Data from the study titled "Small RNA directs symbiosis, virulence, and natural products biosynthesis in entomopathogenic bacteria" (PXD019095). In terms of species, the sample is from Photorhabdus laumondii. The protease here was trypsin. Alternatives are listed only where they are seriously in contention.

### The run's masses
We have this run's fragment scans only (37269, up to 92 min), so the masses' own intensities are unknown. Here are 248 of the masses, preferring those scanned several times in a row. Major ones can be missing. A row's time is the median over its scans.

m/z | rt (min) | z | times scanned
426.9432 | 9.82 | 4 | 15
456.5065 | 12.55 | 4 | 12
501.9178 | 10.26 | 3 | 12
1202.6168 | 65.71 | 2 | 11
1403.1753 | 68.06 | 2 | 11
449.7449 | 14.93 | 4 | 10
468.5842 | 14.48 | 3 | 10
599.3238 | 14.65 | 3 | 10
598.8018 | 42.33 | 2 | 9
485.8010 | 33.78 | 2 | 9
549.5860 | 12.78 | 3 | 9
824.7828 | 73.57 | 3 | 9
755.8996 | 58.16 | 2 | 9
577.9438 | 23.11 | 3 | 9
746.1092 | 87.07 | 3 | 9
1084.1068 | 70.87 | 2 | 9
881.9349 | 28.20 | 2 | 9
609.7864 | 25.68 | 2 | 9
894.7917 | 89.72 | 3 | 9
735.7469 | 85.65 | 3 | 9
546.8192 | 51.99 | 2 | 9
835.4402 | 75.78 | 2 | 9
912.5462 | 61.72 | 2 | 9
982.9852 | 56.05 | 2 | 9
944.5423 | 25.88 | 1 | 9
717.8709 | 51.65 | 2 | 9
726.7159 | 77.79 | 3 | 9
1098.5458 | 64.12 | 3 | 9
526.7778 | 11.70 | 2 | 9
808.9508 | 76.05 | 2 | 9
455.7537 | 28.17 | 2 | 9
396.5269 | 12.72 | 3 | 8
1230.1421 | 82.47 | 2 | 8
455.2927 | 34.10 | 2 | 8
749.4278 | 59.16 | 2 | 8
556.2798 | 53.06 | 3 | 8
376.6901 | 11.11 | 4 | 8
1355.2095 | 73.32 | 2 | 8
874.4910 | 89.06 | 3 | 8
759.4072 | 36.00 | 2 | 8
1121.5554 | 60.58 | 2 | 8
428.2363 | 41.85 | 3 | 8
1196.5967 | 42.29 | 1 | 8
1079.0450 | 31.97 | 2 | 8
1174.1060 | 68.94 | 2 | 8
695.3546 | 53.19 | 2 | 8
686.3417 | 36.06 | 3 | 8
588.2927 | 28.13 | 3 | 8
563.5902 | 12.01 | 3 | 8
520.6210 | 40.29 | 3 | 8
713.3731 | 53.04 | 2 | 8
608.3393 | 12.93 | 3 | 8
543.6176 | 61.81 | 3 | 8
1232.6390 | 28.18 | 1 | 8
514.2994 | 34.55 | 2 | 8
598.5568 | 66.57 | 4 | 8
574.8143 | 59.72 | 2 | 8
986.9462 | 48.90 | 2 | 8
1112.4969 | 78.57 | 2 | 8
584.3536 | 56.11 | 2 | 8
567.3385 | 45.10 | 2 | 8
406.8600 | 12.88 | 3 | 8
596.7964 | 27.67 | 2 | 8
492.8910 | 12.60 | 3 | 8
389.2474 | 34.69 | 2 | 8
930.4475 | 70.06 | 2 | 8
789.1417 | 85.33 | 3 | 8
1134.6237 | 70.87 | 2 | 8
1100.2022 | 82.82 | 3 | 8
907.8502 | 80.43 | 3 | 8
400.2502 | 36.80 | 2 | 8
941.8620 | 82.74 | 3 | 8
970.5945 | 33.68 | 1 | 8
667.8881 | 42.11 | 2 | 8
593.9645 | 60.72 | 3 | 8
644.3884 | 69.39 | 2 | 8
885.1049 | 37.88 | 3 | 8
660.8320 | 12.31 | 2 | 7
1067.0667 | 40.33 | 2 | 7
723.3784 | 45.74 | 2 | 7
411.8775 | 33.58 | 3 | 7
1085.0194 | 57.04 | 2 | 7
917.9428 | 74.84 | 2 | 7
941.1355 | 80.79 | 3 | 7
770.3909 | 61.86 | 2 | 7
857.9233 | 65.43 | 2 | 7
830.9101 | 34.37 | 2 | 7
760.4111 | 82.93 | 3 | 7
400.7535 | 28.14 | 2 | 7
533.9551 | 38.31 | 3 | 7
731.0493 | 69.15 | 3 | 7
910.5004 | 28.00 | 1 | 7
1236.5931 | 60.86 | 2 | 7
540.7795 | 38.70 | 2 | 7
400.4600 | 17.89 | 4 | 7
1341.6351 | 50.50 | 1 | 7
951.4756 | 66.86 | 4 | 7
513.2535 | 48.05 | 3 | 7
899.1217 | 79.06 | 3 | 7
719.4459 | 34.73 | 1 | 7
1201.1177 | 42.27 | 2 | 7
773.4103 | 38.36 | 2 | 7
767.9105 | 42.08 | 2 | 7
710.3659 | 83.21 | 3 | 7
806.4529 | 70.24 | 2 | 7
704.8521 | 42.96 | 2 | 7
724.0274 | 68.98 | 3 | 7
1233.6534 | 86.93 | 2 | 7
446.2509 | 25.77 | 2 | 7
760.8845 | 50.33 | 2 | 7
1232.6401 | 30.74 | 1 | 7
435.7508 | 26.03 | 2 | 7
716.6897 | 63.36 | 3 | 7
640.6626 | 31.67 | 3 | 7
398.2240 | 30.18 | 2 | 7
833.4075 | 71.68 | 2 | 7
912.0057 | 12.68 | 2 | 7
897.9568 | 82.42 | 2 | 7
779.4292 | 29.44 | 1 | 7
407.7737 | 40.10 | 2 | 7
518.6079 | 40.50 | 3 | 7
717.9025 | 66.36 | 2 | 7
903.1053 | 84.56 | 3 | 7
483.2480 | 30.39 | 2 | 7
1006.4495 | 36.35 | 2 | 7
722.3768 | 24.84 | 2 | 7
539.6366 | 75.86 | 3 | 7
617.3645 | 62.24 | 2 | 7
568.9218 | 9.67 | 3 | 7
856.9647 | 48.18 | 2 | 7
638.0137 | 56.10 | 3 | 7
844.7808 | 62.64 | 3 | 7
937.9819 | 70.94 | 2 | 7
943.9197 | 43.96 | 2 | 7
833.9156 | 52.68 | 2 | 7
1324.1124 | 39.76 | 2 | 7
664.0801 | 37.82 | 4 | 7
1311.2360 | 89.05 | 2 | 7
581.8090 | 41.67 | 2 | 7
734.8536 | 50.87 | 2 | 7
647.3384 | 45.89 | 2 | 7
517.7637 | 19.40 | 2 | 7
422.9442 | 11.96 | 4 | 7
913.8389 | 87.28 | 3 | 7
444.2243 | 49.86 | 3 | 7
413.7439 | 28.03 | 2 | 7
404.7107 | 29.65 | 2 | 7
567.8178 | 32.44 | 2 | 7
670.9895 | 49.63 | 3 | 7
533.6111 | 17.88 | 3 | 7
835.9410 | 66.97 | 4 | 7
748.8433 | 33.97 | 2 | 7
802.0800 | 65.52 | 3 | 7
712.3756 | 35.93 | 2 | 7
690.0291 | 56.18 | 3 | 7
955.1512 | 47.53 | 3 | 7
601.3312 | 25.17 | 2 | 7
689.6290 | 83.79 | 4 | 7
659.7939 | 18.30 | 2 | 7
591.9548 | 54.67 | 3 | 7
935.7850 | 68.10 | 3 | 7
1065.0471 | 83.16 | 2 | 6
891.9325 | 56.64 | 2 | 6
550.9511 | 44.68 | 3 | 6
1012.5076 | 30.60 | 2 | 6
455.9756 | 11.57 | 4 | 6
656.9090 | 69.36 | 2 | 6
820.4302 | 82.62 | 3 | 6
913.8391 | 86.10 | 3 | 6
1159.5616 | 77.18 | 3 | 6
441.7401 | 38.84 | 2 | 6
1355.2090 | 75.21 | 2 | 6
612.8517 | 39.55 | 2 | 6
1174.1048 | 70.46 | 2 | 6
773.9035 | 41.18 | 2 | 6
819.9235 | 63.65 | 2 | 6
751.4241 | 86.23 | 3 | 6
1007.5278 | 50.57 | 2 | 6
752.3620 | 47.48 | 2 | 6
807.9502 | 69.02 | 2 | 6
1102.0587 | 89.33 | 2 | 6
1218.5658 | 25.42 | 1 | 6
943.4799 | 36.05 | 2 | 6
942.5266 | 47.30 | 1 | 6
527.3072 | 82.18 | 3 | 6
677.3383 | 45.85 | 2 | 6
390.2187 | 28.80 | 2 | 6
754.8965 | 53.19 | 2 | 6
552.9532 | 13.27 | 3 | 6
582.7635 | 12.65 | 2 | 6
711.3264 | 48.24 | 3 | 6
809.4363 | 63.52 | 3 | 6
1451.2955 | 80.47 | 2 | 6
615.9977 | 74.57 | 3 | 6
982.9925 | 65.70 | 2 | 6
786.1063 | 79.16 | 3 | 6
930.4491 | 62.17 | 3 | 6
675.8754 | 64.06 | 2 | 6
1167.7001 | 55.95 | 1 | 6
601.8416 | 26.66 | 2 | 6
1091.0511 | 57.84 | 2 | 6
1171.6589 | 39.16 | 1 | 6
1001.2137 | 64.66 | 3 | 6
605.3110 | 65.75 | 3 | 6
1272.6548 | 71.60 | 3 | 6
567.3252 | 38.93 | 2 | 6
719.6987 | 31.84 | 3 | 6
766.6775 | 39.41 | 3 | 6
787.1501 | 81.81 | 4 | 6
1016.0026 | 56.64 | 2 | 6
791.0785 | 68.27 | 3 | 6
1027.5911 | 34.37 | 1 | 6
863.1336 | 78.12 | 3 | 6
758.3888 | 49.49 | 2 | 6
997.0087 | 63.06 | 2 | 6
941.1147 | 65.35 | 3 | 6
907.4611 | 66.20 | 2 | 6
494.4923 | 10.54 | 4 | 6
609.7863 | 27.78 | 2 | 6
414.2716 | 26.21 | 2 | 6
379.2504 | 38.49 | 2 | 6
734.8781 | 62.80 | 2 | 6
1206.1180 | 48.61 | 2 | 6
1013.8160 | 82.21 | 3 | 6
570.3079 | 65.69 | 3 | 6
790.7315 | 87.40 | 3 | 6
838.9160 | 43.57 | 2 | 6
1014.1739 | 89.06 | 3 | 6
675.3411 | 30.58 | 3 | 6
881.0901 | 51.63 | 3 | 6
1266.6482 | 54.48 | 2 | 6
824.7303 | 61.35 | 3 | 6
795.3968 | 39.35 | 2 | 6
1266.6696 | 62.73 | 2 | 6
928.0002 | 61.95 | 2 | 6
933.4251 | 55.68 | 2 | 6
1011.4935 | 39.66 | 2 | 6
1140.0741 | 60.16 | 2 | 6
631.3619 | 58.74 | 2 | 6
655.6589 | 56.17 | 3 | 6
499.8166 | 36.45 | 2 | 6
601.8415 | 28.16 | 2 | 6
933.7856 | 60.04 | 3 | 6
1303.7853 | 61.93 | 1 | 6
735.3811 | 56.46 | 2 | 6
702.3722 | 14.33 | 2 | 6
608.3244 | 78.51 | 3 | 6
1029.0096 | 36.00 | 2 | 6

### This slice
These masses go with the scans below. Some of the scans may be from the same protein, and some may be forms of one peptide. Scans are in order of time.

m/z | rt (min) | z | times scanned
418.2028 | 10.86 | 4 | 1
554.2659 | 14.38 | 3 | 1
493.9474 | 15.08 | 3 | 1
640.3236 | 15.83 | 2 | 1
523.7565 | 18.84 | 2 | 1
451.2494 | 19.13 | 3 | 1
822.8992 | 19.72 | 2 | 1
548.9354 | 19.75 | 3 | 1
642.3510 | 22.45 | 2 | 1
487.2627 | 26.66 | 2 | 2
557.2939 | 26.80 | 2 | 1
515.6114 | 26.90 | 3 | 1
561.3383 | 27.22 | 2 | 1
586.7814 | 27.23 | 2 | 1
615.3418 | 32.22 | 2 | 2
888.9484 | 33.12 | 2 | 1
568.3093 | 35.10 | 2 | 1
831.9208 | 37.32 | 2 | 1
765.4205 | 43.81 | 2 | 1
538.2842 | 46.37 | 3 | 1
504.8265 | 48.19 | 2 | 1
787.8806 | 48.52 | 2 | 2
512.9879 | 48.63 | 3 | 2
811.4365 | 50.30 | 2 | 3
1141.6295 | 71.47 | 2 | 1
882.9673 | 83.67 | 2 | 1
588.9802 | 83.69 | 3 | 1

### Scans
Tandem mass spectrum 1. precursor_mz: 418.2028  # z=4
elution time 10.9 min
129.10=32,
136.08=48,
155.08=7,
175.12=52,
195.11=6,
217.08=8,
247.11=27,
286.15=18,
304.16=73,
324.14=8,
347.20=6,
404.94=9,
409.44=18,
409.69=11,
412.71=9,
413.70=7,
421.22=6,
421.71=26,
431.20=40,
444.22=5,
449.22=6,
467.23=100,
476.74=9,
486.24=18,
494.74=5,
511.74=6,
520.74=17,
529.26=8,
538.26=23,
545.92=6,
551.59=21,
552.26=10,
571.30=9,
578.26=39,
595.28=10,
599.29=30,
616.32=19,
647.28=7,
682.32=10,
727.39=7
Likeliest peptide: QYRPAKDESQYER 99%
Protein: DNA mismatch repair protein MutL (mutL, Q7MYT9)
Peak annotations: 136.08 immonium Y, 175.12 y1+, 217.08 int(ES), 286.15 y2-H2O+, 304.16 y2+, 413.70 precursor-H2O++++, 421.22 b7-H2O++, 421.71 b7-NH3++, 431.20 b3-NH3+, 449.22 y3-H2O+, 467.23 y3+, 486.24 b8-NH3++, 494.74 b8++, 529.26 b9-H2O++, 538.26 b9++, 578.26 y4-NH3+, 595.28 y4+, 599.29 b5-NH3+, 616.32 b5+, 682.32 y5+, 727.39 b6-NH3+

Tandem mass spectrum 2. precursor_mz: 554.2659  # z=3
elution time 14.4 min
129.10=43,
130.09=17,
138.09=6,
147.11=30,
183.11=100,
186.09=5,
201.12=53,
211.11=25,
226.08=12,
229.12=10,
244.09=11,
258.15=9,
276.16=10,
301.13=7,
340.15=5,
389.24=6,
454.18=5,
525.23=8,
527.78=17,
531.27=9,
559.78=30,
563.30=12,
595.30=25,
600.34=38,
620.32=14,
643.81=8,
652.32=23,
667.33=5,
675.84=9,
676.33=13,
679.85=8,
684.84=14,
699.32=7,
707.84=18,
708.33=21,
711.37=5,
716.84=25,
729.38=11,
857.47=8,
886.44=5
Likeliest peptide: EVENAGGM[+15.9949]KEPNLEK 99%
Protein: ABC transporter substrate-binding protein (GPY51_13935, A0A6L9JQ15)
Peak annotations: 129.10 y1-H2O+, 130.09 y1-NH3+, 147.11 y1+, 186.09 int(NA), 201.12 a2+, 211.11 b2-H2O+, 226.08 int(EN-H2O), 229.12 b2+, 244.09 int(EN), 258.15 y2-H2O+, 276.16 y2+, 340.15 b3-H2O+, 389.24 y3+, 525.23 b5-H2O+, 527.78 y10-CH4SO++, 531.27 y9++, 559.78 y10++, 563.30 y11-CH4SO++, 595.30 y11++, 600.34 y5+, 620.32 y12-CH4SO++, 643.81 y12-NH3++, 652.32 y12++, 684.84 y13-CH4SO++, 707.84 y13-H2O++, 708.33 y13-NH3++, 711.37 y6-H2O+, 716.84 y13++, 729.38 y6+, 857.47 y7+

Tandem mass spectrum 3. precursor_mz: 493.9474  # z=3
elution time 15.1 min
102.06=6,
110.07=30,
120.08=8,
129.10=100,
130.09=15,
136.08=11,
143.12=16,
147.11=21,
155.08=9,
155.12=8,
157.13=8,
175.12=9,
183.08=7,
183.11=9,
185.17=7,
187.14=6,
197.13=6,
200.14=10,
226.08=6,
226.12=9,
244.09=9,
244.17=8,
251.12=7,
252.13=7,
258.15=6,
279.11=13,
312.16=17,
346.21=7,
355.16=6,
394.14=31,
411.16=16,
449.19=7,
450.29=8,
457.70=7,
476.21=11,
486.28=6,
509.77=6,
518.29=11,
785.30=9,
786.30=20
Likeliest peptide: KALHLTQQDVAQK 90%
Protein: Helix-turn-helix domain-containing protein (GPY51_18565, A0A6L9JNC6)
Peak annotations: 110.07 immonium H, 129.10 y1-H2O+, 130.09 y1-NH3+, 147.11 y1+, 183.11 b2-NH3+, 200.14 b2+, 258.15 y2-NH3+, 346.21 y3+, 450.29 b4+, 509.77 b9-NH3++, 518.29 b9++

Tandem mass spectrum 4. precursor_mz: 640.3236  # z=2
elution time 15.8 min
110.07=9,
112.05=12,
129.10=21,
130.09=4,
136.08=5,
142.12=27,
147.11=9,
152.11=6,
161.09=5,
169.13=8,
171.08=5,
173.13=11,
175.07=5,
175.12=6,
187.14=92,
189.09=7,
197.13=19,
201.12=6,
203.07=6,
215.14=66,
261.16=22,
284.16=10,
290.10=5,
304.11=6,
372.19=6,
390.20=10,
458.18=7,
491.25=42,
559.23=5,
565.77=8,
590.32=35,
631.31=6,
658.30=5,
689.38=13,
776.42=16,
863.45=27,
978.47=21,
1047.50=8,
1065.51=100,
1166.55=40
Likeliest peptide: ITSDSSVVTENK 99%
Protein: Virulence factor (GPY51_05765, A0A6L9JGF8)
Peak annotations: 129.10 y1-H2O+, 130.09 y1-NH3+, 147.11 y1+, 161.09 int(TS-CO), 171.08 int(TS-H2O), 173.13 int(VT-CO), 175.07 int(SS), 187.14 a2+, 189.09 int(TS), 197.13 b2-H2O+, 201.12 int(VT), 203.07 int(SD), 215.14 b2+, 261.16 y2+, 284.16 b3-H2O+, 290.10 int(SDS), 304.11 int(TSD), 372.19 y3-H2O+, 390.20 y3+, 491.25 y4+, 590.32 y5+, 689.38 y6+, 776.42 y7+, 863.45 y8+, 978.47 y9+, 1047.50 y10-H2O+, 1065.51 y10+, 1166.55 y11+

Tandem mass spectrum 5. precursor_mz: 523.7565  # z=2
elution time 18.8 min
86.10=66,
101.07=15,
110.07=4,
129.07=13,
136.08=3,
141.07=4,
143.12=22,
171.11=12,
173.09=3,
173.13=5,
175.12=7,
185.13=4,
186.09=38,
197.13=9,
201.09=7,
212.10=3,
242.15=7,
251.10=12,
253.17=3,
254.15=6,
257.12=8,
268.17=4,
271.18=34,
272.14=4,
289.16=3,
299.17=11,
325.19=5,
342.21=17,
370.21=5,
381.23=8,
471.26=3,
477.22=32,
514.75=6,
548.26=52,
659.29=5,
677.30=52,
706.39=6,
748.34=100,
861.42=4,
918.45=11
Likeliest peptide: GAGLAEAGMNR 99%
Protein: Uridylate kinase (pyrH, Q7N8P5)
Peak annotations: 86.10 immonium L/I, 101.07 a2+, 129.07 b2+, 143.12 int(GL-CO), 171.11 int(GL), 173.09 int(AE-CO), 175.12 y1+, 185.13 int(LA), 186.09 b3+, 201.09 int(AE), 242.15 int(AGL), 271.18 a4+, 272.14 y2-NH3+, 289.16 y2+, 299.17 b4+, 342.21 a5+, 370.21 b5+, 477.22 y4+, 514.75 precursor-H2O++, 548.26 y5+, 659.29 y6-H2O+, 677.30 y6+, 748.34 y7+, 918.45 y9+

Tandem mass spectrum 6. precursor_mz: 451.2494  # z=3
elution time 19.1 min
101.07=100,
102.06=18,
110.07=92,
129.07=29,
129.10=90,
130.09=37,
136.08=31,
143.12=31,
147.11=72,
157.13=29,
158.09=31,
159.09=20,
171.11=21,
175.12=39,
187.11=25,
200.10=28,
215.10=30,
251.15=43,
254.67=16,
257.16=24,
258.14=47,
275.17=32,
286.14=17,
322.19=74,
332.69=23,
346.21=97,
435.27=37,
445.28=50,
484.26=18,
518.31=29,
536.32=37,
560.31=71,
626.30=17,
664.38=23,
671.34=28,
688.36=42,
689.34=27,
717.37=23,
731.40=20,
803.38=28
Compared with scan 3, the neutral mass is about 128.09 Da lighter. Recurring here: that scan's y1+ and y3+. Shifted by that mass: that scan's b4+ to 322.19 (b3+ here).
Likeliest peptide: ALHLTQQDVAQK 99%
Protein: Helix-turn-helix domain-containing protein (GPY51_18565, A0A6L9JNC6)
Peak annotations: 101.07 immonium Q, 110.07 immonium H, 129.10 y1-H2O+, 130.09 y1-NH3+, 143.12 int(VA-CO), 147.11 y1+, 157.13 a2+, 171.11 int(VA), 187.11 int(DV-CO), 200.10 int(AQ), 215.10 int(DV), 251.15 int(LH), 257.16 y2-H2O+, 258.14 y2-NH3+, 275.17 y2+, 286.14 int(DVA), 322.19 b3+, 332.69 b6++, 346.21 y3+, 435.27 b4+, 445.28 y4+, 518.31 b5-H2O+, 536.32 b5+, 560.31 y5+, 664.38 b6+, 671.34 y6-NH3+, 688.36 y6+

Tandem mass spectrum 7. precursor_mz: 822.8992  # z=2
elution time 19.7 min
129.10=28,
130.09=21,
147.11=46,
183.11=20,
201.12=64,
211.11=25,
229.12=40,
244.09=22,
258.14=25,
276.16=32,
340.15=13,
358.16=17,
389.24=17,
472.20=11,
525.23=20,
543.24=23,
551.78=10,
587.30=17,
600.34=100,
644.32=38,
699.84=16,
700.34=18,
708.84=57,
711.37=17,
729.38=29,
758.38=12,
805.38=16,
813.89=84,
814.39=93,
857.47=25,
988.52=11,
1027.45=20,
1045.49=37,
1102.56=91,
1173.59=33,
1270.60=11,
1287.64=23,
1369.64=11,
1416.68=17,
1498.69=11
Compared with scan 2, the neutral mass is about 15.99 Da lighter. Recurring here: scan 2's b2+, y1+, y2+, y3+, y5+, y6+ and y7+. Moved by the same mass, divided by the ion's charge: scan 2's y10++ to 551.78, y11++ to 587.30, y12++ to 644.32, y13++ to 708.84.
Likeliest peptide: EVENAGGMKEPNLEK 99%
Protein: ABC transporter substrate-binding protein (GPY51_13935, A0A6L9JQ15)
Peak annotations: 129.10 y1-H2O+, 130.09 y1-NH3+, 147.11 y1+, 201.12 a2+, 211.11 b2-H2O+, 229.12 b2+, 244.09 int(EN), 258.14 y2-H2O+, 276.16 y2+, 340.15 b3-H2O+, 358.16 b3+, 389.24 y3+, 472.20 b4+, 525.23 b5-H2O+, 543.24 b5+, 551.78 y10++, 587.30 y11++, 600.34 y5+, 644.32 y12++, 699.84 y13-H2O++, 700.34 y13-NH3++, 708.84 y13++, 711.37 y6-H2O+, 729.38 y6+, 758.38 y14++, 813.89 precursor-H2O++, 814.39 precursor-NH3++, 857.47 y7+, 988.52 y8+, 1027.45 b10-H2O+, 1102.56 y10+, 1173.59 y11+, 1270.60 y12-NH3+, 1287.64 y12+, 1369.64 b13+, 1416.68 y13+, 1498.69 b14+

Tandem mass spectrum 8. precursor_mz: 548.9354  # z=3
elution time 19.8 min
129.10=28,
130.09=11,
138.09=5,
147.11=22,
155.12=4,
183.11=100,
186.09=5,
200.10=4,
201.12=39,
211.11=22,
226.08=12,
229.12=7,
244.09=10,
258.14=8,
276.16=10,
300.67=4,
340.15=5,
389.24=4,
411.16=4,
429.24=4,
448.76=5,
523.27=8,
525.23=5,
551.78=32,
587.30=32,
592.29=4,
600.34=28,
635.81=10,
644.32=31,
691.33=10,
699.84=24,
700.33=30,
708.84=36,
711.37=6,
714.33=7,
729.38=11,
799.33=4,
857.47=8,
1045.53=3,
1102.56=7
The same neutral mass as scan 7, at another charge and at about the same time. Shared peaks include scan 7's y5+, y6+, y7+, y10+, y10++, y11++, y12++ and y13++.
Likeliest peptide: EVENAGGMKEPNLEK 99%
Protein: ABC transporter substrate-binding protein (GPY51_13935, A0A6L9JQ15)
Peak annotations: 129.10 y1-H2O+, 130.09 y1-NH3+, 147.11 y1+, 186.09 int(NA), 201.12 a2+, 211.11 b2-H2O+, 226.08 int(EN-H2O), 229.12 b2+, 244.09 int(EN), 258.14 y2-H2O+, 276.16 y2+, 300.67 y5++, 340.15 b3-H2O+, 389.24 y3+, 429.24 y7++, 523.27 y9++, 525.23 b5-H2O+, 551.78 y10++, 587.30 y11++, 600.34 y5+, 635.81 y12-NH3++, 644.32 y12++, 699.84 y13-H2O++, 700.33 y13-NH3++, 708.84 y13++, 711.37 y6-H2O+, 729.38 y6+, 857.47 y7+, 1045.53 y9+, 1102.56 y10+

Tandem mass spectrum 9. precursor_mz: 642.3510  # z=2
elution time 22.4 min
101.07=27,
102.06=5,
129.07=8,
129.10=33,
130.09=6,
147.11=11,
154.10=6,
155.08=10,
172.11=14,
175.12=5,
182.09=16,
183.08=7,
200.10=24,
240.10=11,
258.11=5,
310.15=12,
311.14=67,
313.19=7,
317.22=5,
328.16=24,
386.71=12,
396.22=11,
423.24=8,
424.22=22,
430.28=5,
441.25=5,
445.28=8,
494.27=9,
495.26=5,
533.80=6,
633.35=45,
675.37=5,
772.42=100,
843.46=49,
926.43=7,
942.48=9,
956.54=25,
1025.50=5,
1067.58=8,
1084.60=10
Likeliest peptide: QAQLAPTEQGLK 99%
Protein: DNA mismatch repair protein MutL (mutL, Q7MYT9)
Peak annotations: 101.07 a1+, 102.06 immonium E, 129.10 y1-H2O+, 130.09 y1-NH3+, 147.11 y1+, 172.11 a2+, 182.09 b2-H2O+, 183.08 b2-NH3+, 200.10 b2+, 240.10 int(EQ-H2O), 258.11 int(EQ), 310.15 b3-H2O+, 311.14 b3-NH3+, 313.19 int(AQL), 317.22 y3+, 328.16 b3+, 386.71 y7++, 423.24 b4-H2O+, 424.22 b4-NH3+, 441.25 b4+, 445.28 y4+, 494.27 b5-H2O+, 533.80 y10-H2O++, 633.35 precursor-H2O++, 675.37 y6+, 772.42 y7+, 843.46 y8+, 956.54 y9+, 1067.58 y10-NH3+, 1084.60 y10+

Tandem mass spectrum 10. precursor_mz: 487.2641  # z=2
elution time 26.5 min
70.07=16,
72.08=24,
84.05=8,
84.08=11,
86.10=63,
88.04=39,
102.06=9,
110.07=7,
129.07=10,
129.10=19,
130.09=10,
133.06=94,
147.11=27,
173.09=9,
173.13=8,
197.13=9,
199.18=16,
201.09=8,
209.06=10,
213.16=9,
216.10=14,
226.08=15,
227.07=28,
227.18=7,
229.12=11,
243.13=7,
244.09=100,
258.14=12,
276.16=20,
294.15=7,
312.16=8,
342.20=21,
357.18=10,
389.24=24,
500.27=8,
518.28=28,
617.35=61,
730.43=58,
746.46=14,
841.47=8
Likeliest peptide: DQIVELEK 99%
Protein: ABC transporter substrate-binding protein (GPY51_13935, A0A6L9JQ15)
Peak annotations: 72.08 immonium V, 84.05 immonium E-H2O, 84.08 immonium K-NH3, 86.10 immonium L/I, 88.04 a1+, 102.06 immonium E, 129.10 y1-H2O+, 130.09 y1-NH3+, 147.11 y1+, 213.16 int(IV), 216.10 a2+, 226.08 b2-H2O+, 227.07 b2-NH3+, 229.12 int(VE), 243.13 int(EL), 244.09 b2+, 258.14 y2-H2O+, 276.16 y2+, 342.20 int(IVE), 357.18 b3+, 389.24 y3+, 500.27 y4-H2O+, 518.28 y4+, 617.35 y5+, 730.43 y6+, 841.47 y7-NH3+

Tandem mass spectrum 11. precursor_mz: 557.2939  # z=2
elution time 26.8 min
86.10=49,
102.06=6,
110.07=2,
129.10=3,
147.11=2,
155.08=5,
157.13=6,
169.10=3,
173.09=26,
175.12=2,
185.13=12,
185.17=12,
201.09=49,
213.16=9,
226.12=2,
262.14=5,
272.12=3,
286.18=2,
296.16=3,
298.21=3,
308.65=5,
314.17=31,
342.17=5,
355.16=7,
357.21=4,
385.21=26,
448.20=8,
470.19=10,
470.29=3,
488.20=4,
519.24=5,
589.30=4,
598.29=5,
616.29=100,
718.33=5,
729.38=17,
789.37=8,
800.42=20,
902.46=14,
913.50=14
Likeliest peptide: AELAIPAGEDK 99%
Protein: ABC transporter substrate-binding protein (GPY51_13935, A0A6L9JQ15)
Peak annotations: 86.10 immonium L/I, 102.06 immonium E, 129.10 y1-H2O+, 147.11 y1+, 157.13 int(LA-CO), 169.10 int(PA), 173.09 a2+, 185.13 int(LA), 201.09 b2+, 226.12 int(PAG), 262.14 y2+, 286.18 a3+, 296.16 b3-H2O+, 298.21 int(LAI), 308.65 y6++, 314.17 b3+, 355.16 int(PAGE), 357.21 a4+, 385.21 b4+, 448.20 y4+, 470.19 int(PAGED), 519.24 y5+, 598.29 y6-H2O+, 616.29 y6+, 729.38 y7+, 800.42 y8+, 913.50 y9+
Apparently also in the isolation window: IVLAEGEEVR [z=2] - 175.12 y1+, 213.16 b2+, 589.30 y5+, 718.33 y6+, 789.37 y7+, 902.46 y8+

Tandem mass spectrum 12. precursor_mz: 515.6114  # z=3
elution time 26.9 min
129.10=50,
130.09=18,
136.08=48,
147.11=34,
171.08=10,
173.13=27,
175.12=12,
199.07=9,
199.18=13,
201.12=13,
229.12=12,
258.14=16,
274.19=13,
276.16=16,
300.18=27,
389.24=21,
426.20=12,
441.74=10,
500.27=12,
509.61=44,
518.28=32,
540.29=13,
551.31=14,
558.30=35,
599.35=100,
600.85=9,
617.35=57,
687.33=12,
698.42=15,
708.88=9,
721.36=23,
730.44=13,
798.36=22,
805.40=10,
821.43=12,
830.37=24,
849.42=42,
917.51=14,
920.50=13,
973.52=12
Relative to scan 10, the neutral mass is about 571.30 Da heavier. Recurring here: that scan's y1+, y2+, y3+, y4+, y5+ and y6+.
Likeliest peptide: QSEVKDQIVELEK 99%
Protein: ABC transporter substrate-binding protein (GPY51_13935, A0A6L9JQ15)
Peak annotations: 129.10 y1-H2O+, 130.09 y1-NH3+, 147.11 y1+, 199.07 b2-NH3+, 201.12 int(EV-CO), 229.12 int(EV), 258.14 y2-H2O+, 276.16 y2+, 389.24 y3+, 426.20 b4-H2O+, 500.27 y4-H2O+, 509.61 precursor-H2O+++, 518.28 y4+, 551.31 y9++, 600.85 y10++, 617.35 y5+, 687.33 b6+, 708.88 y12++, 730.44 y6+, 798.36 b7-NH3+, 973.52 y8+

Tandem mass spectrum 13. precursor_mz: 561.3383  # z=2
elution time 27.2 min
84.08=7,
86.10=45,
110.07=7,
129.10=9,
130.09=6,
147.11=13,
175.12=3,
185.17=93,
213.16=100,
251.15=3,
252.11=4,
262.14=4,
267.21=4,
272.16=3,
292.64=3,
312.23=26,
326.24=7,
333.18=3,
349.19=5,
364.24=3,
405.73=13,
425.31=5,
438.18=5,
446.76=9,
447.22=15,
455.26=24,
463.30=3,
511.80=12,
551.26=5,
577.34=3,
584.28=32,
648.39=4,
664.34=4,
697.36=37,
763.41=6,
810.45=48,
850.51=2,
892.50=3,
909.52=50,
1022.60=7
Likeliest peptide: VLVLLHNADK 99%
Protein: ABC transporter substrate-binding protein (GPY51_13935, A0A6L9JQ15)
Peak annotations: 84.08 immonium K-NH3, 86.10 immonium L/I, 110.07 immonium H, 129.10 y1-H2O+, 130.09 y1-NH3+, 147.11 y1+, 185.17 a2+, 213.16 b2+, 251.15 int(LH), 252.11 int(HN), 262.14 y2+, 292.64 y5++, 312.23 b3+, 326.24 int(LVL), 333.18 y3+, 349.19 y6++, 364.24 int(LLH), 405.73 y7++, 425.31 b4+, 438.18 int(HNAD), 447.22 y4+, 455.26 y8++, 463.30 int(VLLH), 511.80 y9++, 584.28 y5+, 697.36 y6+, 810.45 y7+, 909.52 y8+, 1022.60 y9+

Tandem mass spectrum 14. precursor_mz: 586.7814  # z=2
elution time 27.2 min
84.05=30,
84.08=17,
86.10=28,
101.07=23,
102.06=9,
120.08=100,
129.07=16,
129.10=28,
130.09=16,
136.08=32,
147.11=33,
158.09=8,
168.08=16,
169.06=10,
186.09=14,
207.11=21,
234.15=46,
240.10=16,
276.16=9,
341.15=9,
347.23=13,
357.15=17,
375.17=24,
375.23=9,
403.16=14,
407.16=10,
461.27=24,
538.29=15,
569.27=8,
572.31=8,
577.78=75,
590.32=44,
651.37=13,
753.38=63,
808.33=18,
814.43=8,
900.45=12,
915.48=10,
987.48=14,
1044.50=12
Likeliest peptide: QGSFYENLSK 99%
Protein: ABC transporter substrate-binding protein (GPY51_13935, A0A6L9JQ15)
Peak annotations: 84.05 immonium E-H2O, 84.08 immonium K-NH3, 86.10 immonium L/I, 101.07 a1+, 102.06 immonium E, 120.08 immonium F, 129.10 y1-H2O+, 130.09 y1-NH3+, 136.08 immonium Y, 147.11 y1+, 158.09 a2+, 168.08 b2-H2O+, 169.06 b2-NH3+, 186.09 b2+, 234.15 y2+, 347.23 y3+, 403.16 b4-NH3+, 407.16 int(YEN), 461.27 y4+, 572.31 y5-H2O+, 577.78 precursor-H2O++, 590.32 y5+, 753.38 y6+, 808.33 b7-H2O+, 900.45 y7+, 987.48 y8+, 1044.50 y9+

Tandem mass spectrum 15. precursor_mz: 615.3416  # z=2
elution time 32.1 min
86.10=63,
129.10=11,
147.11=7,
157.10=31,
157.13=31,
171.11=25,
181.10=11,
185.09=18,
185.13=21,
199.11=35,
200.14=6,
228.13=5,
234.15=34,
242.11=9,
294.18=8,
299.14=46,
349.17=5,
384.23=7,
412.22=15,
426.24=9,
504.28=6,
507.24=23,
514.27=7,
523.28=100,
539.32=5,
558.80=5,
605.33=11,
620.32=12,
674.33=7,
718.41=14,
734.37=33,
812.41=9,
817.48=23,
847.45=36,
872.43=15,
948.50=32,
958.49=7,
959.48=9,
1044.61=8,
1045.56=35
Likeliest peptide: IAPTINLGTDSK 99%
Protein: ABC transporter substrate-binding protein (GPY51_13935, A0A6L9JQ15)
Peak annotations: 86.10 immonium L/I, 129.10 y1-H2O+, 147.11 y1+, 157.13 a2+, 171.11 int(LG), 181.10 int(PT-H2O), 185.13 b2+, 199.11 int(PT), 200.14 int(IN-CO), 228.13 int(IN), 234.15 y2+, 349.17 y3+, 426.24 int(PTIN), 507.24 y5+, 514.27 y10-H2O++, 523.28 y10++, 539.32 int(PTINL), 558.80 y11++, 620.32 y6+, 734.37 y7+, 847.45 y8+, 948.50 y9+, 1045.56 y10+

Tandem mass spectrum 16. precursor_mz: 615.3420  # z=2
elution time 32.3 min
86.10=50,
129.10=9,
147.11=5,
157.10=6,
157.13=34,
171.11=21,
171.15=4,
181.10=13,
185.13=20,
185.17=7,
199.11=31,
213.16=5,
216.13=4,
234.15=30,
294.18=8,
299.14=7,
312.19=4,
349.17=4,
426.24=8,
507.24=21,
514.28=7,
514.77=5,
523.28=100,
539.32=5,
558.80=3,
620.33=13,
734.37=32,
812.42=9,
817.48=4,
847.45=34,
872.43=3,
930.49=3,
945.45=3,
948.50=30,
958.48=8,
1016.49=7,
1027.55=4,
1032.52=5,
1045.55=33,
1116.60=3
The same precursor as scan 15 and at about the same time. Shared peaks include scan 15's y5+, y6+, y7+, y8+, y9+, y10+, y10++ and y11++.
Likeliest peptide: IAPTINLGTDSK 99%
Protein: ABC transporter substrate-binding protein (GPY51_13935, A0A6L9JQ15)
Peak annotations: 86.10 immonium L/I, 129.10 y1-H2O+, 147.11 y1+, 157.13 a2+, 171.11 int(LG), 181.10 int(PT-H2O), 185.13 b2+, 199.11 int(PT), 216.13 y2-H2O+, 234.15 y2+, 294.18 int(PTI-H2O), 312.19 int(PTI), 349.17 y3+, 426.24 int(PTIN), 507.24 y5+, 514.28 y10-H2O++, 514.77 y10-H2O++ isotope, 523.28 y10++, 539.32 int(PTINL), 558.80 y11++, 620.33 y6+, 734.37 y7+, 847.45 y8+, 930.49 y9-H2O+, 948.50 y9+, 1027.55 y10-H2O+, 1045.55 y10+

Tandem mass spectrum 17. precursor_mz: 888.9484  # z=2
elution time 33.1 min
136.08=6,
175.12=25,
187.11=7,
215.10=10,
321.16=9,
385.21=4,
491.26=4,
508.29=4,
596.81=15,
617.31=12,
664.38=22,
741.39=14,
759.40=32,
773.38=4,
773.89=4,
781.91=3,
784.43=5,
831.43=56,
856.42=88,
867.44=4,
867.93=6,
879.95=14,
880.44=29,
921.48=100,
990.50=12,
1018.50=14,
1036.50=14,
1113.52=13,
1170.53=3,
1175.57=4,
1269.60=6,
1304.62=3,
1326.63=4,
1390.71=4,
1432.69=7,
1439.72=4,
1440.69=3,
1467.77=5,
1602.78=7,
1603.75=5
Likeliest peptide: no peptide assigned

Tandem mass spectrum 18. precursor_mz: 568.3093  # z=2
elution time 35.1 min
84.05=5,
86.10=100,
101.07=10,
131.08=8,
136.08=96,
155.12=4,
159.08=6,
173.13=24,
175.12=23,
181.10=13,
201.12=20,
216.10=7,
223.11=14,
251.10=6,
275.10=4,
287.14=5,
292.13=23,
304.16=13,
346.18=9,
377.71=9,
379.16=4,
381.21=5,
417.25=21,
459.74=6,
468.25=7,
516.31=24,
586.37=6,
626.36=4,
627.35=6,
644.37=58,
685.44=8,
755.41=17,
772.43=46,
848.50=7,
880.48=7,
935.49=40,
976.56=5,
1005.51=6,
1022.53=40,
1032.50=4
Likeliest peptide: LSYQQVLER 99%
Protein: Uridylate kinase (pyrH, Q7N8P5)
Peak annotations: 84.05 immonium E-H2O, 86.10 immonium L/I, 101.07 immonium Q, 136.08 immonium Y, 173.13 a2+, 175.12 y1+, 201.12 b2+, 223.11 int(SY-CO), 251.10 int(SY), 287.14 y2-NH3+, 292.13 int(YQ), 304.16 y2+, 346.18 b3-H2O+, 377.71 y6-H2O++, 379.16 int(SYQ), 417.25 y3+, 459.74 y7-NH3++, 468.25 y7++, 516.31 y4+, 626.36 y5-H2O+, 627.35 y5-NH3+, 644.37 y5+, 755.41 y6-NH3+, 772.43 y6+, 935.49 y7+, 1005.51 y8-NH3+, 1022.53 y8+
Apparently also in the isolation window: SAGAYVQIVAR [z=2] - 159.08 b2+, 216.10 b3+, 586.37 y5+, 685.44 y6+, 848.50 y7+, 976.56 y9+

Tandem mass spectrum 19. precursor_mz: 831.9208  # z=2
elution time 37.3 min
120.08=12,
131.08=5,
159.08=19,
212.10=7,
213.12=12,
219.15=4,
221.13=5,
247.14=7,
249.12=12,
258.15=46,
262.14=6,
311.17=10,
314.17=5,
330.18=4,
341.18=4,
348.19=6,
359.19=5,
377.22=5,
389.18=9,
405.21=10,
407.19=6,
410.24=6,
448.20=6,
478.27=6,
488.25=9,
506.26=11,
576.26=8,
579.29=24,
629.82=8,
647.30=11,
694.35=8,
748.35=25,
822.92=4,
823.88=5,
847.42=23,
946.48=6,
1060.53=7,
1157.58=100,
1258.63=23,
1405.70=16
Likeliest peptide: SAVFTPNVVTAQADDK 99%
Protein: ABC transporter substrate-binding protein (GPY51_13935, A0A6L9JQ15)
Peak annotations: 120.08 immonium F, 131.08 a2+, 159.08 b2+, 212.10 int(PN), 219.15 int(VF-CO), 221.13 int(FT-CO), 247.14 int(VF), 249.12 int(FT), 258.15 b3+, 262.14 y2+, 311.17 int(PNV), 330.18 int(VFT-H2O), 348.19 int(VFT), 377.22 a4+, 405.21 b4+, 410.24 int(PNVV), 448.20 y4+, 478.27 a5+, 488.25 b5-H2O+, 506.26 b5+, 576.26 y5+, 579.29 y11++, 629.82 y12++, 647.30 y6+, 694.35 y13-H2O++, 748.35 y7+, 822.92 precursor-H2O++, 847.42 y8+, 946.48 y9+, 1060.53 y10+, 1157.58 y11+, 1258.63 y12+, 1405.70 y13+

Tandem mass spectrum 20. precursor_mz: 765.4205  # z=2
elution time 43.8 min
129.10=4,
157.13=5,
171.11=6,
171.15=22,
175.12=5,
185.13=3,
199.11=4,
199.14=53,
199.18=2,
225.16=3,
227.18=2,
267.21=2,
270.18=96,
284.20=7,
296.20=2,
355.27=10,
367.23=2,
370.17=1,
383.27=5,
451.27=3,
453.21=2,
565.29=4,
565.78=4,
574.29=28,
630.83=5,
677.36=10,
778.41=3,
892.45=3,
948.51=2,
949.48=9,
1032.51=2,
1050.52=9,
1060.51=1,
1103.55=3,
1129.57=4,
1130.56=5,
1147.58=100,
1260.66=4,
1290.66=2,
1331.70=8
Likeliest peptide: VVALPTGNTPEYLR 99%
Protein: ABC transporter substrate-binding protein (GPY51_13935, A0A6L9JQ15)
Peak annotations: 157.13 int(AL-CO), 171.11 int(VA), 171.15 a2+, 175.12 y1+, 185.13 int(AL), 199.11 int(PT), 199.14 b2+, 270.18 b3+, 284.20 int(VAL), 355.27 a4+, 370.17 int(PTGN), 383.27 b4+, 451.27 y3+, 565.29 y10-H2O++, 565.78 y10-NH3++, 574.29 y10++, 630.83 y11++, 677.36 y5+, 778.41 y6+, 892.45 y7+, 949.48 y8+, 1032.51 y9-H2O+, 1050.52 y9+, 1129.57 y10-H2O+, 1130.56 y10-NH3+, 1147.58 y10+, 1260.66 y11+, 1331.70 y12+

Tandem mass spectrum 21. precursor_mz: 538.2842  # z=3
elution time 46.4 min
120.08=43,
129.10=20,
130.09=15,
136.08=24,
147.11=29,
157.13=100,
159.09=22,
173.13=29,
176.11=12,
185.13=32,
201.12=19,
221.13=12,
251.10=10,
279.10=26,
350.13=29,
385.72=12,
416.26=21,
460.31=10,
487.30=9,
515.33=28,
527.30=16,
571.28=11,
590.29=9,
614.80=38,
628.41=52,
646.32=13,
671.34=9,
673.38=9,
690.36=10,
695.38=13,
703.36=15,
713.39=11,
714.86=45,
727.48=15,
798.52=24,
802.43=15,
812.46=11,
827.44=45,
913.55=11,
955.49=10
Likeliest peptide: ALSLSWQHDDLSIK 99%
Protein: DNA mismatch repair protein MutL (mutL, Q7MYT9)
Peak annotations: 129.10 y1-H2O+, 130.09 y1-NH3+, 147.11 y1+, 157.13 a2+, 159.09 immonium W, 173.13 int(LS-CO), 185.13 b2+, 201.12 int(LS), 460.31 y4+, 571.28 y9++, 614.80 y10++, 671.34 y11++, 690.36 y6+, 714.86 y12++, 955.49 y8+
Apparently also in the isolation window: YDAVLVAIGR [z=2] - 279.10 b2+, 350.13 b3+, 416.26 y4+, 515.33 y5+, 628.41 y6+, 727.48 y7+, 798.52 y8+, 913.55 y9+

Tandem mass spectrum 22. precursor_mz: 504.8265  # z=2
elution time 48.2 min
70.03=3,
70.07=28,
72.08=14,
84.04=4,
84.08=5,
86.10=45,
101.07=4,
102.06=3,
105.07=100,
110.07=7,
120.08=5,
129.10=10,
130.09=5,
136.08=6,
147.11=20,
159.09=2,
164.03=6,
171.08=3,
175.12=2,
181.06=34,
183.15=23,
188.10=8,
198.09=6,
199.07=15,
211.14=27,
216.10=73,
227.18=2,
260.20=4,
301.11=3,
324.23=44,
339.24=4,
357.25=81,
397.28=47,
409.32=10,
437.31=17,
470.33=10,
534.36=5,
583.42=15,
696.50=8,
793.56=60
Likeliest peptide: SQPLLIPLK 99%
Protein: DNA mismatch repair protein MutL (mutL, Q7MYT9)
Peak annotations: 70.07 immonium P, 84.04 immonium Q-NH3, 84.08 immonium K-NH3, 86.10 immonium L/I, 101.07 immonium Q, 129.10 y1-H2O+, 130.09 y1-NH3+, 147.11 y1+, 183.15 int(PL-CO), 188.10 a2+, 198.09 b2-H2O+, 199.07 b2-NH3+, 211.14 int(PL), 216.10 b2+, 227.18 int(LL), 260.20 y2+, 324.23 int(PLL), 339.24 y3-H2O+, 357.25 y3+, 397.28 y7++, 437.31 int(PLLI), 470.33 y4+, 534.36 int(PLLIP), 583.42 y5+, 696.50 y6+, 793.56 y7+

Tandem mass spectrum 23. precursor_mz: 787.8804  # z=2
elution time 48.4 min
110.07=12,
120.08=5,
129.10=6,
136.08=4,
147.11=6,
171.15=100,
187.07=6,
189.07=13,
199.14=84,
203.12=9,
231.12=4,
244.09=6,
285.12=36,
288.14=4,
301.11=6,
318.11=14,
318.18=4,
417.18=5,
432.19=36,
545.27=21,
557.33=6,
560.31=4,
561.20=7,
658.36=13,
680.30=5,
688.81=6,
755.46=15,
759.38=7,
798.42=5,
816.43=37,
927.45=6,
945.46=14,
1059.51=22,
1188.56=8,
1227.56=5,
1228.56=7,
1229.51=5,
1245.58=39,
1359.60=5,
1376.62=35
Likeliest peptide: VVMGENEGTLIFHE 99%
Protein: Uridylate kinase (pyrH, Q7N8P5)
Peak annotations: 110.07 immonium H, 120.08 immonium F, 171.15 a2+, 187.07 int(GE), 189.07 int(MG), 199.14 b2+, 203.12 int(VM-CO), 231.12 int(VM), 244.09 int(EN), 285.12 y2+, 288.14 int(VMG), 301.11 int(GEN), 318.11 int(MGE), 417.18 int(VMGE), 432.19 y3+, 545.27 y4+, 658.36 y5+, 680.30 y12-NH3++, 688.81 y12++, 798.42 y7-H2O+, 816.43 y7+, 927.45 y8-H2O+, 945.46 y8+, 1059.51 y9+, 1188.56 y10+, 1227.56 y11-H2O+, 1228.56 y11-NH3+, 1245.58 y11+, 1359.60 y12-NH3+, 1376.62 y12+

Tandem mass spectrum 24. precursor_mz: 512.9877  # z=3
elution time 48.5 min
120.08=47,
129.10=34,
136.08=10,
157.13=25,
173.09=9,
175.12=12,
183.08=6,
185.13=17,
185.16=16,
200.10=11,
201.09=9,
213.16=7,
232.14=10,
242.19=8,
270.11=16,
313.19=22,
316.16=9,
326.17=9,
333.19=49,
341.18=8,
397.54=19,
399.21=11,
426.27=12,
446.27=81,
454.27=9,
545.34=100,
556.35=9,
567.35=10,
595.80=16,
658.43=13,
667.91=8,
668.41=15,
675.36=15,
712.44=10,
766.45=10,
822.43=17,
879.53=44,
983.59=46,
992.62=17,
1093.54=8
Likeliest peptide: LAQLKPDLIVITGR 99%
Protein: ABC transporter substrate-binding protein (GPY51_13935, A0A6L9JQ15)
Peak annotations: 157.13 a2+, 175.12 y1+, 185.13 b2+, 185.16 int(IV-CO), 200.10 int(AQ), 213.16 int(IV), 232.14 y2+, 242.19 int(LK), 313.19 b3+, 316.16 y3-NH3+, 326.17 int(PDL), 333.19 y3+, 341.18 int(KPD), 426.27 b4+, 446.27 y4+, 454.27 int(LKPD), 545.34 y5+, 556.35 y10++, 658.43 y6+, 667.91 y12-H2O++, 668.41 y12-NH3++, 712.44 y13++, 766.45 b7+, 879.53 b8+, 983.59 y9+, 992.62 b9+
Apparently also in the isolation window: EAFPGDVFYLHSR [z=3] - 201.09 b2+, 399.21 y3+, 675.36 y5+, 822.43 y6+, 1093.54 y9+

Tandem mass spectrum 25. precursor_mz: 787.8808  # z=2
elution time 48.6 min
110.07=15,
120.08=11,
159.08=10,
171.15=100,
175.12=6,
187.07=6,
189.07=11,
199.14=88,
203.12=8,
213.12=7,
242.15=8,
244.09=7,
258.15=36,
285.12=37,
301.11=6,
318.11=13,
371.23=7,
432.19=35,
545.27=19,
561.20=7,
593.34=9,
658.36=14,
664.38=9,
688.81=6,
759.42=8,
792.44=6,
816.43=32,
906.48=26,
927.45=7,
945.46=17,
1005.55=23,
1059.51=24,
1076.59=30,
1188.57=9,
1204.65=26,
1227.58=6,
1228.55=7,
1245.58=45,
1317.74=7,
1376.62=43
The same precursor as scan 23 and at about the same time. Recurring here: that scan's y4+, y5+, y7+, y8+, y9+, y11+, y12+ and y12++.
Likeliest peptide: VVMGENEGTLIFHE 99%
Protein: Uridylate kinase (pyrH, Q7N8P5)
Peak annotations: 110.07 immonium H, 120.08 immonium F, 159.08 int(GT), 171.15 a2+, 187.07 int(GE), 189.07 int(MG), 199.14 b2+, 244.09 int(EN), 285.12 y2+, 301.11 int(GEN), 318.11 int(MGE), 432.19 y3+, 545.27 y4+, 658.36 y5+, 688.81 y12++, 816.43 y7+, 945.46 y8+, 1059.51 y9+, 1227.58 y11-H2O+, 1228.55 y11-NH3+, 1245.58 y11+, 1376.62 y12+

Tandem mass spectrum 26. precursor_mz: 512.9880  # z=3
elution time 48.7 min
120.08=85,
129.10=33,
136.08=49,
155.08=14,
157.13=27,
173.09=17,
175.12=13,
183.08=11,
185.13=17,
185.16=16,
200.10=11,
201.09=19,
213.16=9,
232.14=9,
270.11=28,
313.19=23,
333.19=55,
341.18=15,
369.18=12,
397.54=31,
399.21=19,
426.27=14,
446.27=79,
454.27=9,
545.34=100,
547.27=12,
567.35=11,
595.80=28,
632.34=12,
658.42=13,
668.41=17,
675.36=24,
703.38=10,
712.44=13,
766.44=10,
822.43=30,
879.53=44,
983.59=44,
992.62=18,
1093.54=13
Same precursor as scan 24 and at about the same time. The peaks in common include that scan's y1+, y2+, y3+, y4+, y5+, y6+, y9+ and y13++.
Likeliest peptide: LAQLKPDLIVITGR 99%
Protein: ABC transporter substrate-binding protein (GPY51_13935, A0A6L9JQ15)
Peak annotations: 157.13 a2+, 175.12 y1+, 185.13 b2+, 185.16 int(IV-CO), 200.10 int(AQ), 213.16 int(IV), 232.14 y2+, 313.19 b3+, 333.19 y3+, 341.18 int(KPD), 426.27 b4+, 446.27 y4+, 454.27 int(LKPD), 545.34 y5+, 658.42 y6+, 668.41 y12-NH3++, 712.44 y13++, 766.44 b7+, 879.53 b8+, 983.59 y9+, 992.62 b9+
Apparently also in the isolation window: EAFPGDVFYLHSR [z=3] - 201.09 b2+, 399.21 y3+, 675.36 y5+, 822.43 y6+, 1093.54 y9+

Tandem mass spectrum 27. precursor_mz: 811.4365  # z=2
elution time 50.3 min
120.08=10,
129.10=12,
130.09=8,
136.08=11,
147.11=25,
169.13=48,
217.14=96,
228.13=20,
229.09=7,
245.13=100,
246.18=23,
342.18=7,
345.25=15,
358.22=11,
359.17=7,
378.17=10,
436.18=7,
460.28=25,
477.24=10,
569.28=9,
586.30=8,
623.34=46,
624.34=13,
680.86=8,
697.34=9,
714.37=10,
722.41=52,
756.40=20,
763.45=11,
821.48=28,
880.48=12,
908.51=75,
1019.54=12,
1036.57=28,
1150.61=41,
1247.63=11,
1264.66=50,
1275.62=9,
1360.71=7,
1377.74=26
Likeliest peptide: LMLNNQSVVYDVVK 99%
Protein: ABC transporter substrate-binding protein (GPY51_13935, A0A6L9JQ15)
Peak annotations: 129.10 y1-H2O+, 130.09 y1-NH3+, 136.08 immonium Y, 147.11 y1+, 217.14 a2+, 228.13 int(LN), 229.09 int(NN), 245.13 b2+, 246.18 y2+, 342.18 int(LNN), 345.25 y3+, 358.22 b3+, 359.17 int(MLN), 378.17 int(VYD), 460.28 y4+, 477.24 int(VVYD), 569.28 b5-NH3+, 586.30 b5+, 623.34 y5+, 624.34 y5+ isotope, 680.86 y12-NH3++, 697.34 b6-NH3+, 722.41 y6+, 821.48 y7+, 908.51 y8+, 1019.54 y9-NH3+, 1036.57 y9+, 1150.61 y10+, 1247.63 y11-NH3+, 1264.66 y11+, 1360.71 y12-NH3+, 1377.74 y12+

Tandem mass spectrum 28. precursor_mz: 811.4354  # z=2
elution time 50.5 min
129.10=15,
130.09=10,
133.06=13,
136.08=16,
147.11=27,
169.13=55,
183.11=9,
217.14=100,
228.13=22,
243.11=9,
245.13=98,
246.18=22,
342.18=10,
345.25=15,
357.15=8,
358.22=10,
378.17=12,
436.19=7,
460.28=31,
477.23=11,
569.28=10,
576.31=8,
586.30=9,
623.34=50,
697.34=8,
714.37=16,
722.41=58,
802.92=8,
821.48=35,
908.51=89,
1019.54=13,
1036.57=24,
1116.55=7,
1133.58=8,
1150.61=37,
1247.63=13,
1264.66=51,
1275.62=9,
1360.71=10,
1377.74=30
Same precursor as scan 27 and at about the same time. Recurring here: scan 27's y5+, y6+, y7+, y8+, y9+, y10+, y11+ and y12+.
Likeliest peptide: LMLNNQSVVYDVVK 99%
Protein: ABC transporter substrate-binding protein (GPY51_13935, A0A6L9JQ15)
Peak annotations: 129.10 y1-H2O+, 130.09 y1-NH3+, 136.08 immonium Y, 147.11 y1+, 217.14 a2+, 228.13 int(LN), 243.11 int(NQ), 245.13 b2+, 246.18 y2+, 342.18 int(LNN), 345.25 y3+, 357.15 int(NNQ), 358.22 b3+, 378.17 int(VYD), 460.28 y4+, 477.23 int(VVYD), 569.28 b5-NH3+, 586.30 b5+, 623.34 y5+, 697.34 b6-NH3+, 722.41 y6+, 802.92 precursor-NH3++, 821.48 y7+, 908.51 y8+, 1019.54 y9-NH3+, 1036.57 y9+, 1133.58 y10-NH3+, 1150.61 y10+, 1247.63 y11-NH3+, 1264.66 y11+, 1360.71 y12-NH3+, 1377.74 y12+

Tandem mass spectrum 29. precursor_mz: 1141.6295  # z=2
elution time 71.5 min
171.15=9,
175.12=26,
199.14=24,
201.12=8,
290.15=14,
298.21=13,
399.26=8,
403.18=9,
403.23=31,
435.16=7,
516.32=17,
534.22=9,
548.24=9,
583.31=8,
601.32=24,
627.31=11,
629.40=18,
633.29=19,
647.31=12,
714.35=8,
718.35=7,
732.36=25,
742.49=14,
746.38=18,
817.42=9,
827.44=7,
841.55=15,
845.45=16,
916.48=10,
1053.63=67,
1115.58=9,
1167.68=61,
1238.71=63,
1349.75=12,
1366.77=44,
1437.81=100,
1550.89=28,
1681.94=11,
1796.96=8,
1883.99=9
Likeliest peptide: VVVTSDMIAQANPDVILIIDR 99%
Protein: ABC transporter substrate-binding protein (GPY51_13935, A0A6L9JQ15)
Peak annotations: 171.15 a2+, 175.12 y1+, 199.14 b2+, 201.12 int(VT), 290.15 y2+, 298.21 b3+, 399.26 b4+, 403.18 int(VTSD), 403.23 y3+, 435.16 int(TSDM), 516.32 y4+, 583.31 b6-H2O+, 601.32 b6+, 629.40 y5+, 714.35 b7-H2O+, 732.36 b7+, 742.49 y6+, 827.44 b8-H2O+, 841.55 y7+, 845.45 b8+, 916.48 b9+, 1053.63 y9+, 1115.58 b11+, 1167.68 y10+, 1238.71 y11+, 1349.75 y12-NH3+, 1366.77 y12+, 1437.81 y13+, 1550.89 y14+, 1681.94 y15+, 1796.96 y16+, 1883.99 y17+

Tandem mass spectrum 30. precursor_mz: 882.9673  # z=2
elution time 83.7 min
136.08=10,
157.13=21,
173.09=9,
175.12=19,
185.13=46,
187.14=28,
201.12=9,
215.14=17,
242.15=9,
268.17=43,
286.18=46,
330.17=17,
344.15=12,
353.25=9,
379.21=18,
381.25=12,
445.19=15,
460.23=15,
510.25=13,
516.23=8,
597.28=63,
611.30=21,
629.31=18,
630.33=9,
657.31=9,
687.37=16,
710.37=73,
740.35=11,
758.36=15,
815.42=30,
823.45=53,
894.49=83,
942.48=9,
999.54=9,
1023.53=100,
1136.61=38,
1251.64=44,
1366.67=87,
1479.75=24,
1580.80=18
Likeliest peptide: IATLDDLEAIISMGFR 99%
Protein: DNA mismatch repair protein MutL (mutL, Q7MYT9)
Peak annotations: 157.13 a2+, 173.09 int(AT), 175.12 y1+, 185.13 b2+, 187.14 int(TL-CO), 201.12 int(IS), 215.14 int(TL), 268.17 b3-H2O+, 286.18 b3+, 330.17 int(TLD), 344.15 int(LDD), 379.21 y3+, 381.25 b4-H2O+, 445.19 int(TLDD), 510.25 y4+, 597.28 y5+, 611.30 b6-H2O+, 629.31 b6+, 710.37 y6+, 823.45 y7+, 894.49 y8+, 942.48 b9+, 1023.53 y9+, 1136.61 y10+, 1251.64 y11+, 1366.67 y12+, 1479.75 y13+, 1580.80 y14+

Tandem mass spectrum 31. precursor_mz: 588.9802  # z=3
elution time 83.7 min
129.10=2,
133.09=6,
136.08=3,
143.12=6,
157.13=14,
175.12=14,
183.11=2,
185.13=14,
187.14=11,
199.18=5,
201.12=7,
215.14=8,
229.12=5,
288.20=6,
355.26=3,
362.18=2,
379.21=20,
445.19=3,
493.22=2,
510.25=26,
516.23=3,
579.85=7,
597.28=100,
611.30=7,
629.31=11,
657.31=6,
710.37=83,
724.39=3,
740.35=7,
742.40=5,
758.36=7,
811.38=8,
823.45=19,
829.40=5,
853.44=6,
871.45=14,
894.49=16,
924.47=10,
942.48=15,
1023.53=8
The same neutral mass as scan 30, at another charge and at about the same time. Recurring here: scan 30's y1+, y3+, y4+, y5+, y6+, y7+, y8+ and y9+.
Likeliest peptide: IATLDDLEAIISMGFR 99%
Protein: DNA mismatch repair protein MutL (mutL, Q7MYT9)
Peak annotations: 157.13 a2+, 175.12 y1+, 183.11 int(IS-H2O), 185.13 b2+, 187.14 int(TL-CO), 201.12 int(IS), 215.14 int(TL), 229.12 int(LD), 362.18 y3-NH3+, 379.21 y3+, 445.19 int(TLDD), 493.22 y4-NH3+, 510.25 y4+, 597.28 y5+, 611.30 b6-H2O+, 629.31 b6+, 710.37 y6+, 724.39 b7-H2O+, 742.40 b7+, 823.45 y7+, 853.44 b8-H2O+, 871.45 b8+, 894.49 y8+, 924.47 b9-H2O+, 942.48 b9+, 1023.53 y9+

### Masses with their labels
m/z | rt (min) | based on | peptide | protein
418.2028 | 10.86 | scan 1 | QYRPAKDESQYER | mutL
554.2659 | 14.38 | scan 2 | EVENAGGM[+15.9949]KEPNLEK | ABC transporter substrate-binding protein (A0A6L9JQ15)
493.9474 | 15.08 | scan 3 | KALHLTQQDVAQK | Helix-turn-helix domain-containing protein (A0A6L9JNC6)
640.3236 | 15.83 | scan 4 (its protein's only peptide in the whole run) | ITSDSSVVTENK | Virulence factor (A0A6L9JGF8) (rests on one peptide)
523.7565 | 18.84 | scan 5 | GAGLAEAGMNR | pyrH
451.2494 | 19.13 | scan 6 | ALHLTQQDVAQK | Helix-turn-helix domain-containing protein (A0A6L9JNC6)
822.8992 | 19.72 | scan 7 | EVENAGGMKEPNLEK | ABC transporter substrate-binding protein (A0A6L9JQ15)
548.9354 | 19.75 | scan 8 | EVENAGGMKEPNLEK | ABC transporter substrate-binding protein (A0A6L9JQ15)
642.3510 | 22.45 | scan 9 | QAQLAPTEQGLK | mutL
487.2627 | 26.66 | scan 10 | DQIVELEK | ABC transporter substrate-binding protein (A0A6L9JQ15)
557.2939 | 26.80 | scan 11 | AELAIPAGEDK | ABC transporter substrate-binding protein (A0A6L9JQ15)
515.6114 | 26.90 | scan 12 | QSEVKDQIVELEK | ABC transporter substrate-binding protein (A0A6L9JQ15)
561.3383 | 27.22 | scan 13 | VLVLLHNADK | ABC transporter substrate-binding protein (A0A6L9JQ15)
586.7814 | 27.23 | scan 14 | QGSFYENLSK | ABC transporter substrate-binding protein (A0A6L9JQ15)
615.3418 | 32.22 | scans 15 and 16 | IAPTINLGTDSK | ABC transporter substrate-binding protein (A0A6L9JQ15)
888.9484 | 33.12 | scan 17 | unknown | -
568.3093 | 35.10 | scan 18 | LSYQQVLER | pyrH
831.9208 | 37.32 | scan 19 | SAVFTPNVVTAQADDK | ABC transporter substrate-binding protein (A0A6L9JQ15)
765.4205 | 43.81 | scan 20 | VVALPTGNTPEYLR | ABC transporter substrate-binding protein (A0A6L9JQ15)
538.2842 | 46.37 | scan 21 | ALSLSWQHDDLSIK | mutL
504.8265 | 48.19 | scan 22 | SQPLLIPLK | mutL
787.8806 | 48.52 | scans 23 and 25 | VVMGENEGTLIFHE | pyrH
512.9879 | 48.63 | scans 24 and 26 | LAQLKPDLIVITGR | ABC transporter substrate-binding protein (A0A6L9JQ15)
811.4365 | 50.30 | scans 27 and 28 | LMLNNQSVVYDVVK | ABC transporter substrate-binding protein (A0A6L9JQ15)
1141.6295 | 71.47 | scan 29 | VVVTSDMIAQANPDVILIIDR | ABC transporter substrate-binding protein (A0A6L9JQ15)
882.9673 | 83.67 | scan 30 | IATLDDLEAIISMGFR | mutL
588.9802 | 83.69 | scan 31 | IATLDDLEAIISMGFR | mutL

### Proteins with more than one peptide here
- Scans 1, 9, 21, 22, 30 and 31: 5 peptides of DNA mismatch repair protein MutL (mutL, Q7MYT9). These scans cover residues 80-95, 198-210, 224-237 and 485-505 of its 631 residues.
- Scans 2, 7, 8, 10, 11, 12, 13, 14, 15, 16, 19, 20, 24, 26, 27, 28 and 29: 12 peptides of ABC transporter substrate-binding protein (GPY51_13935, A0A6L9JQ15). These scans cover residues 25-40, 79-92, 98-148, 168-180, 196-219, 223-233 and 237-257 of its 316 residues.
- Scans 3 and 6: 2 peptides of Helix-turn-helix domain-containing protein (GPY51_18565, A0A6L9JNC6). These scans cover residues 46-58 of its 100 residues.
- Scans 5, 18, 23 and 25: 3 peptides of Uridylate kinase (pyrH, Q7N8P5). These scans cover residues 63-73, 187-195 and 229-242 of its 242 residues.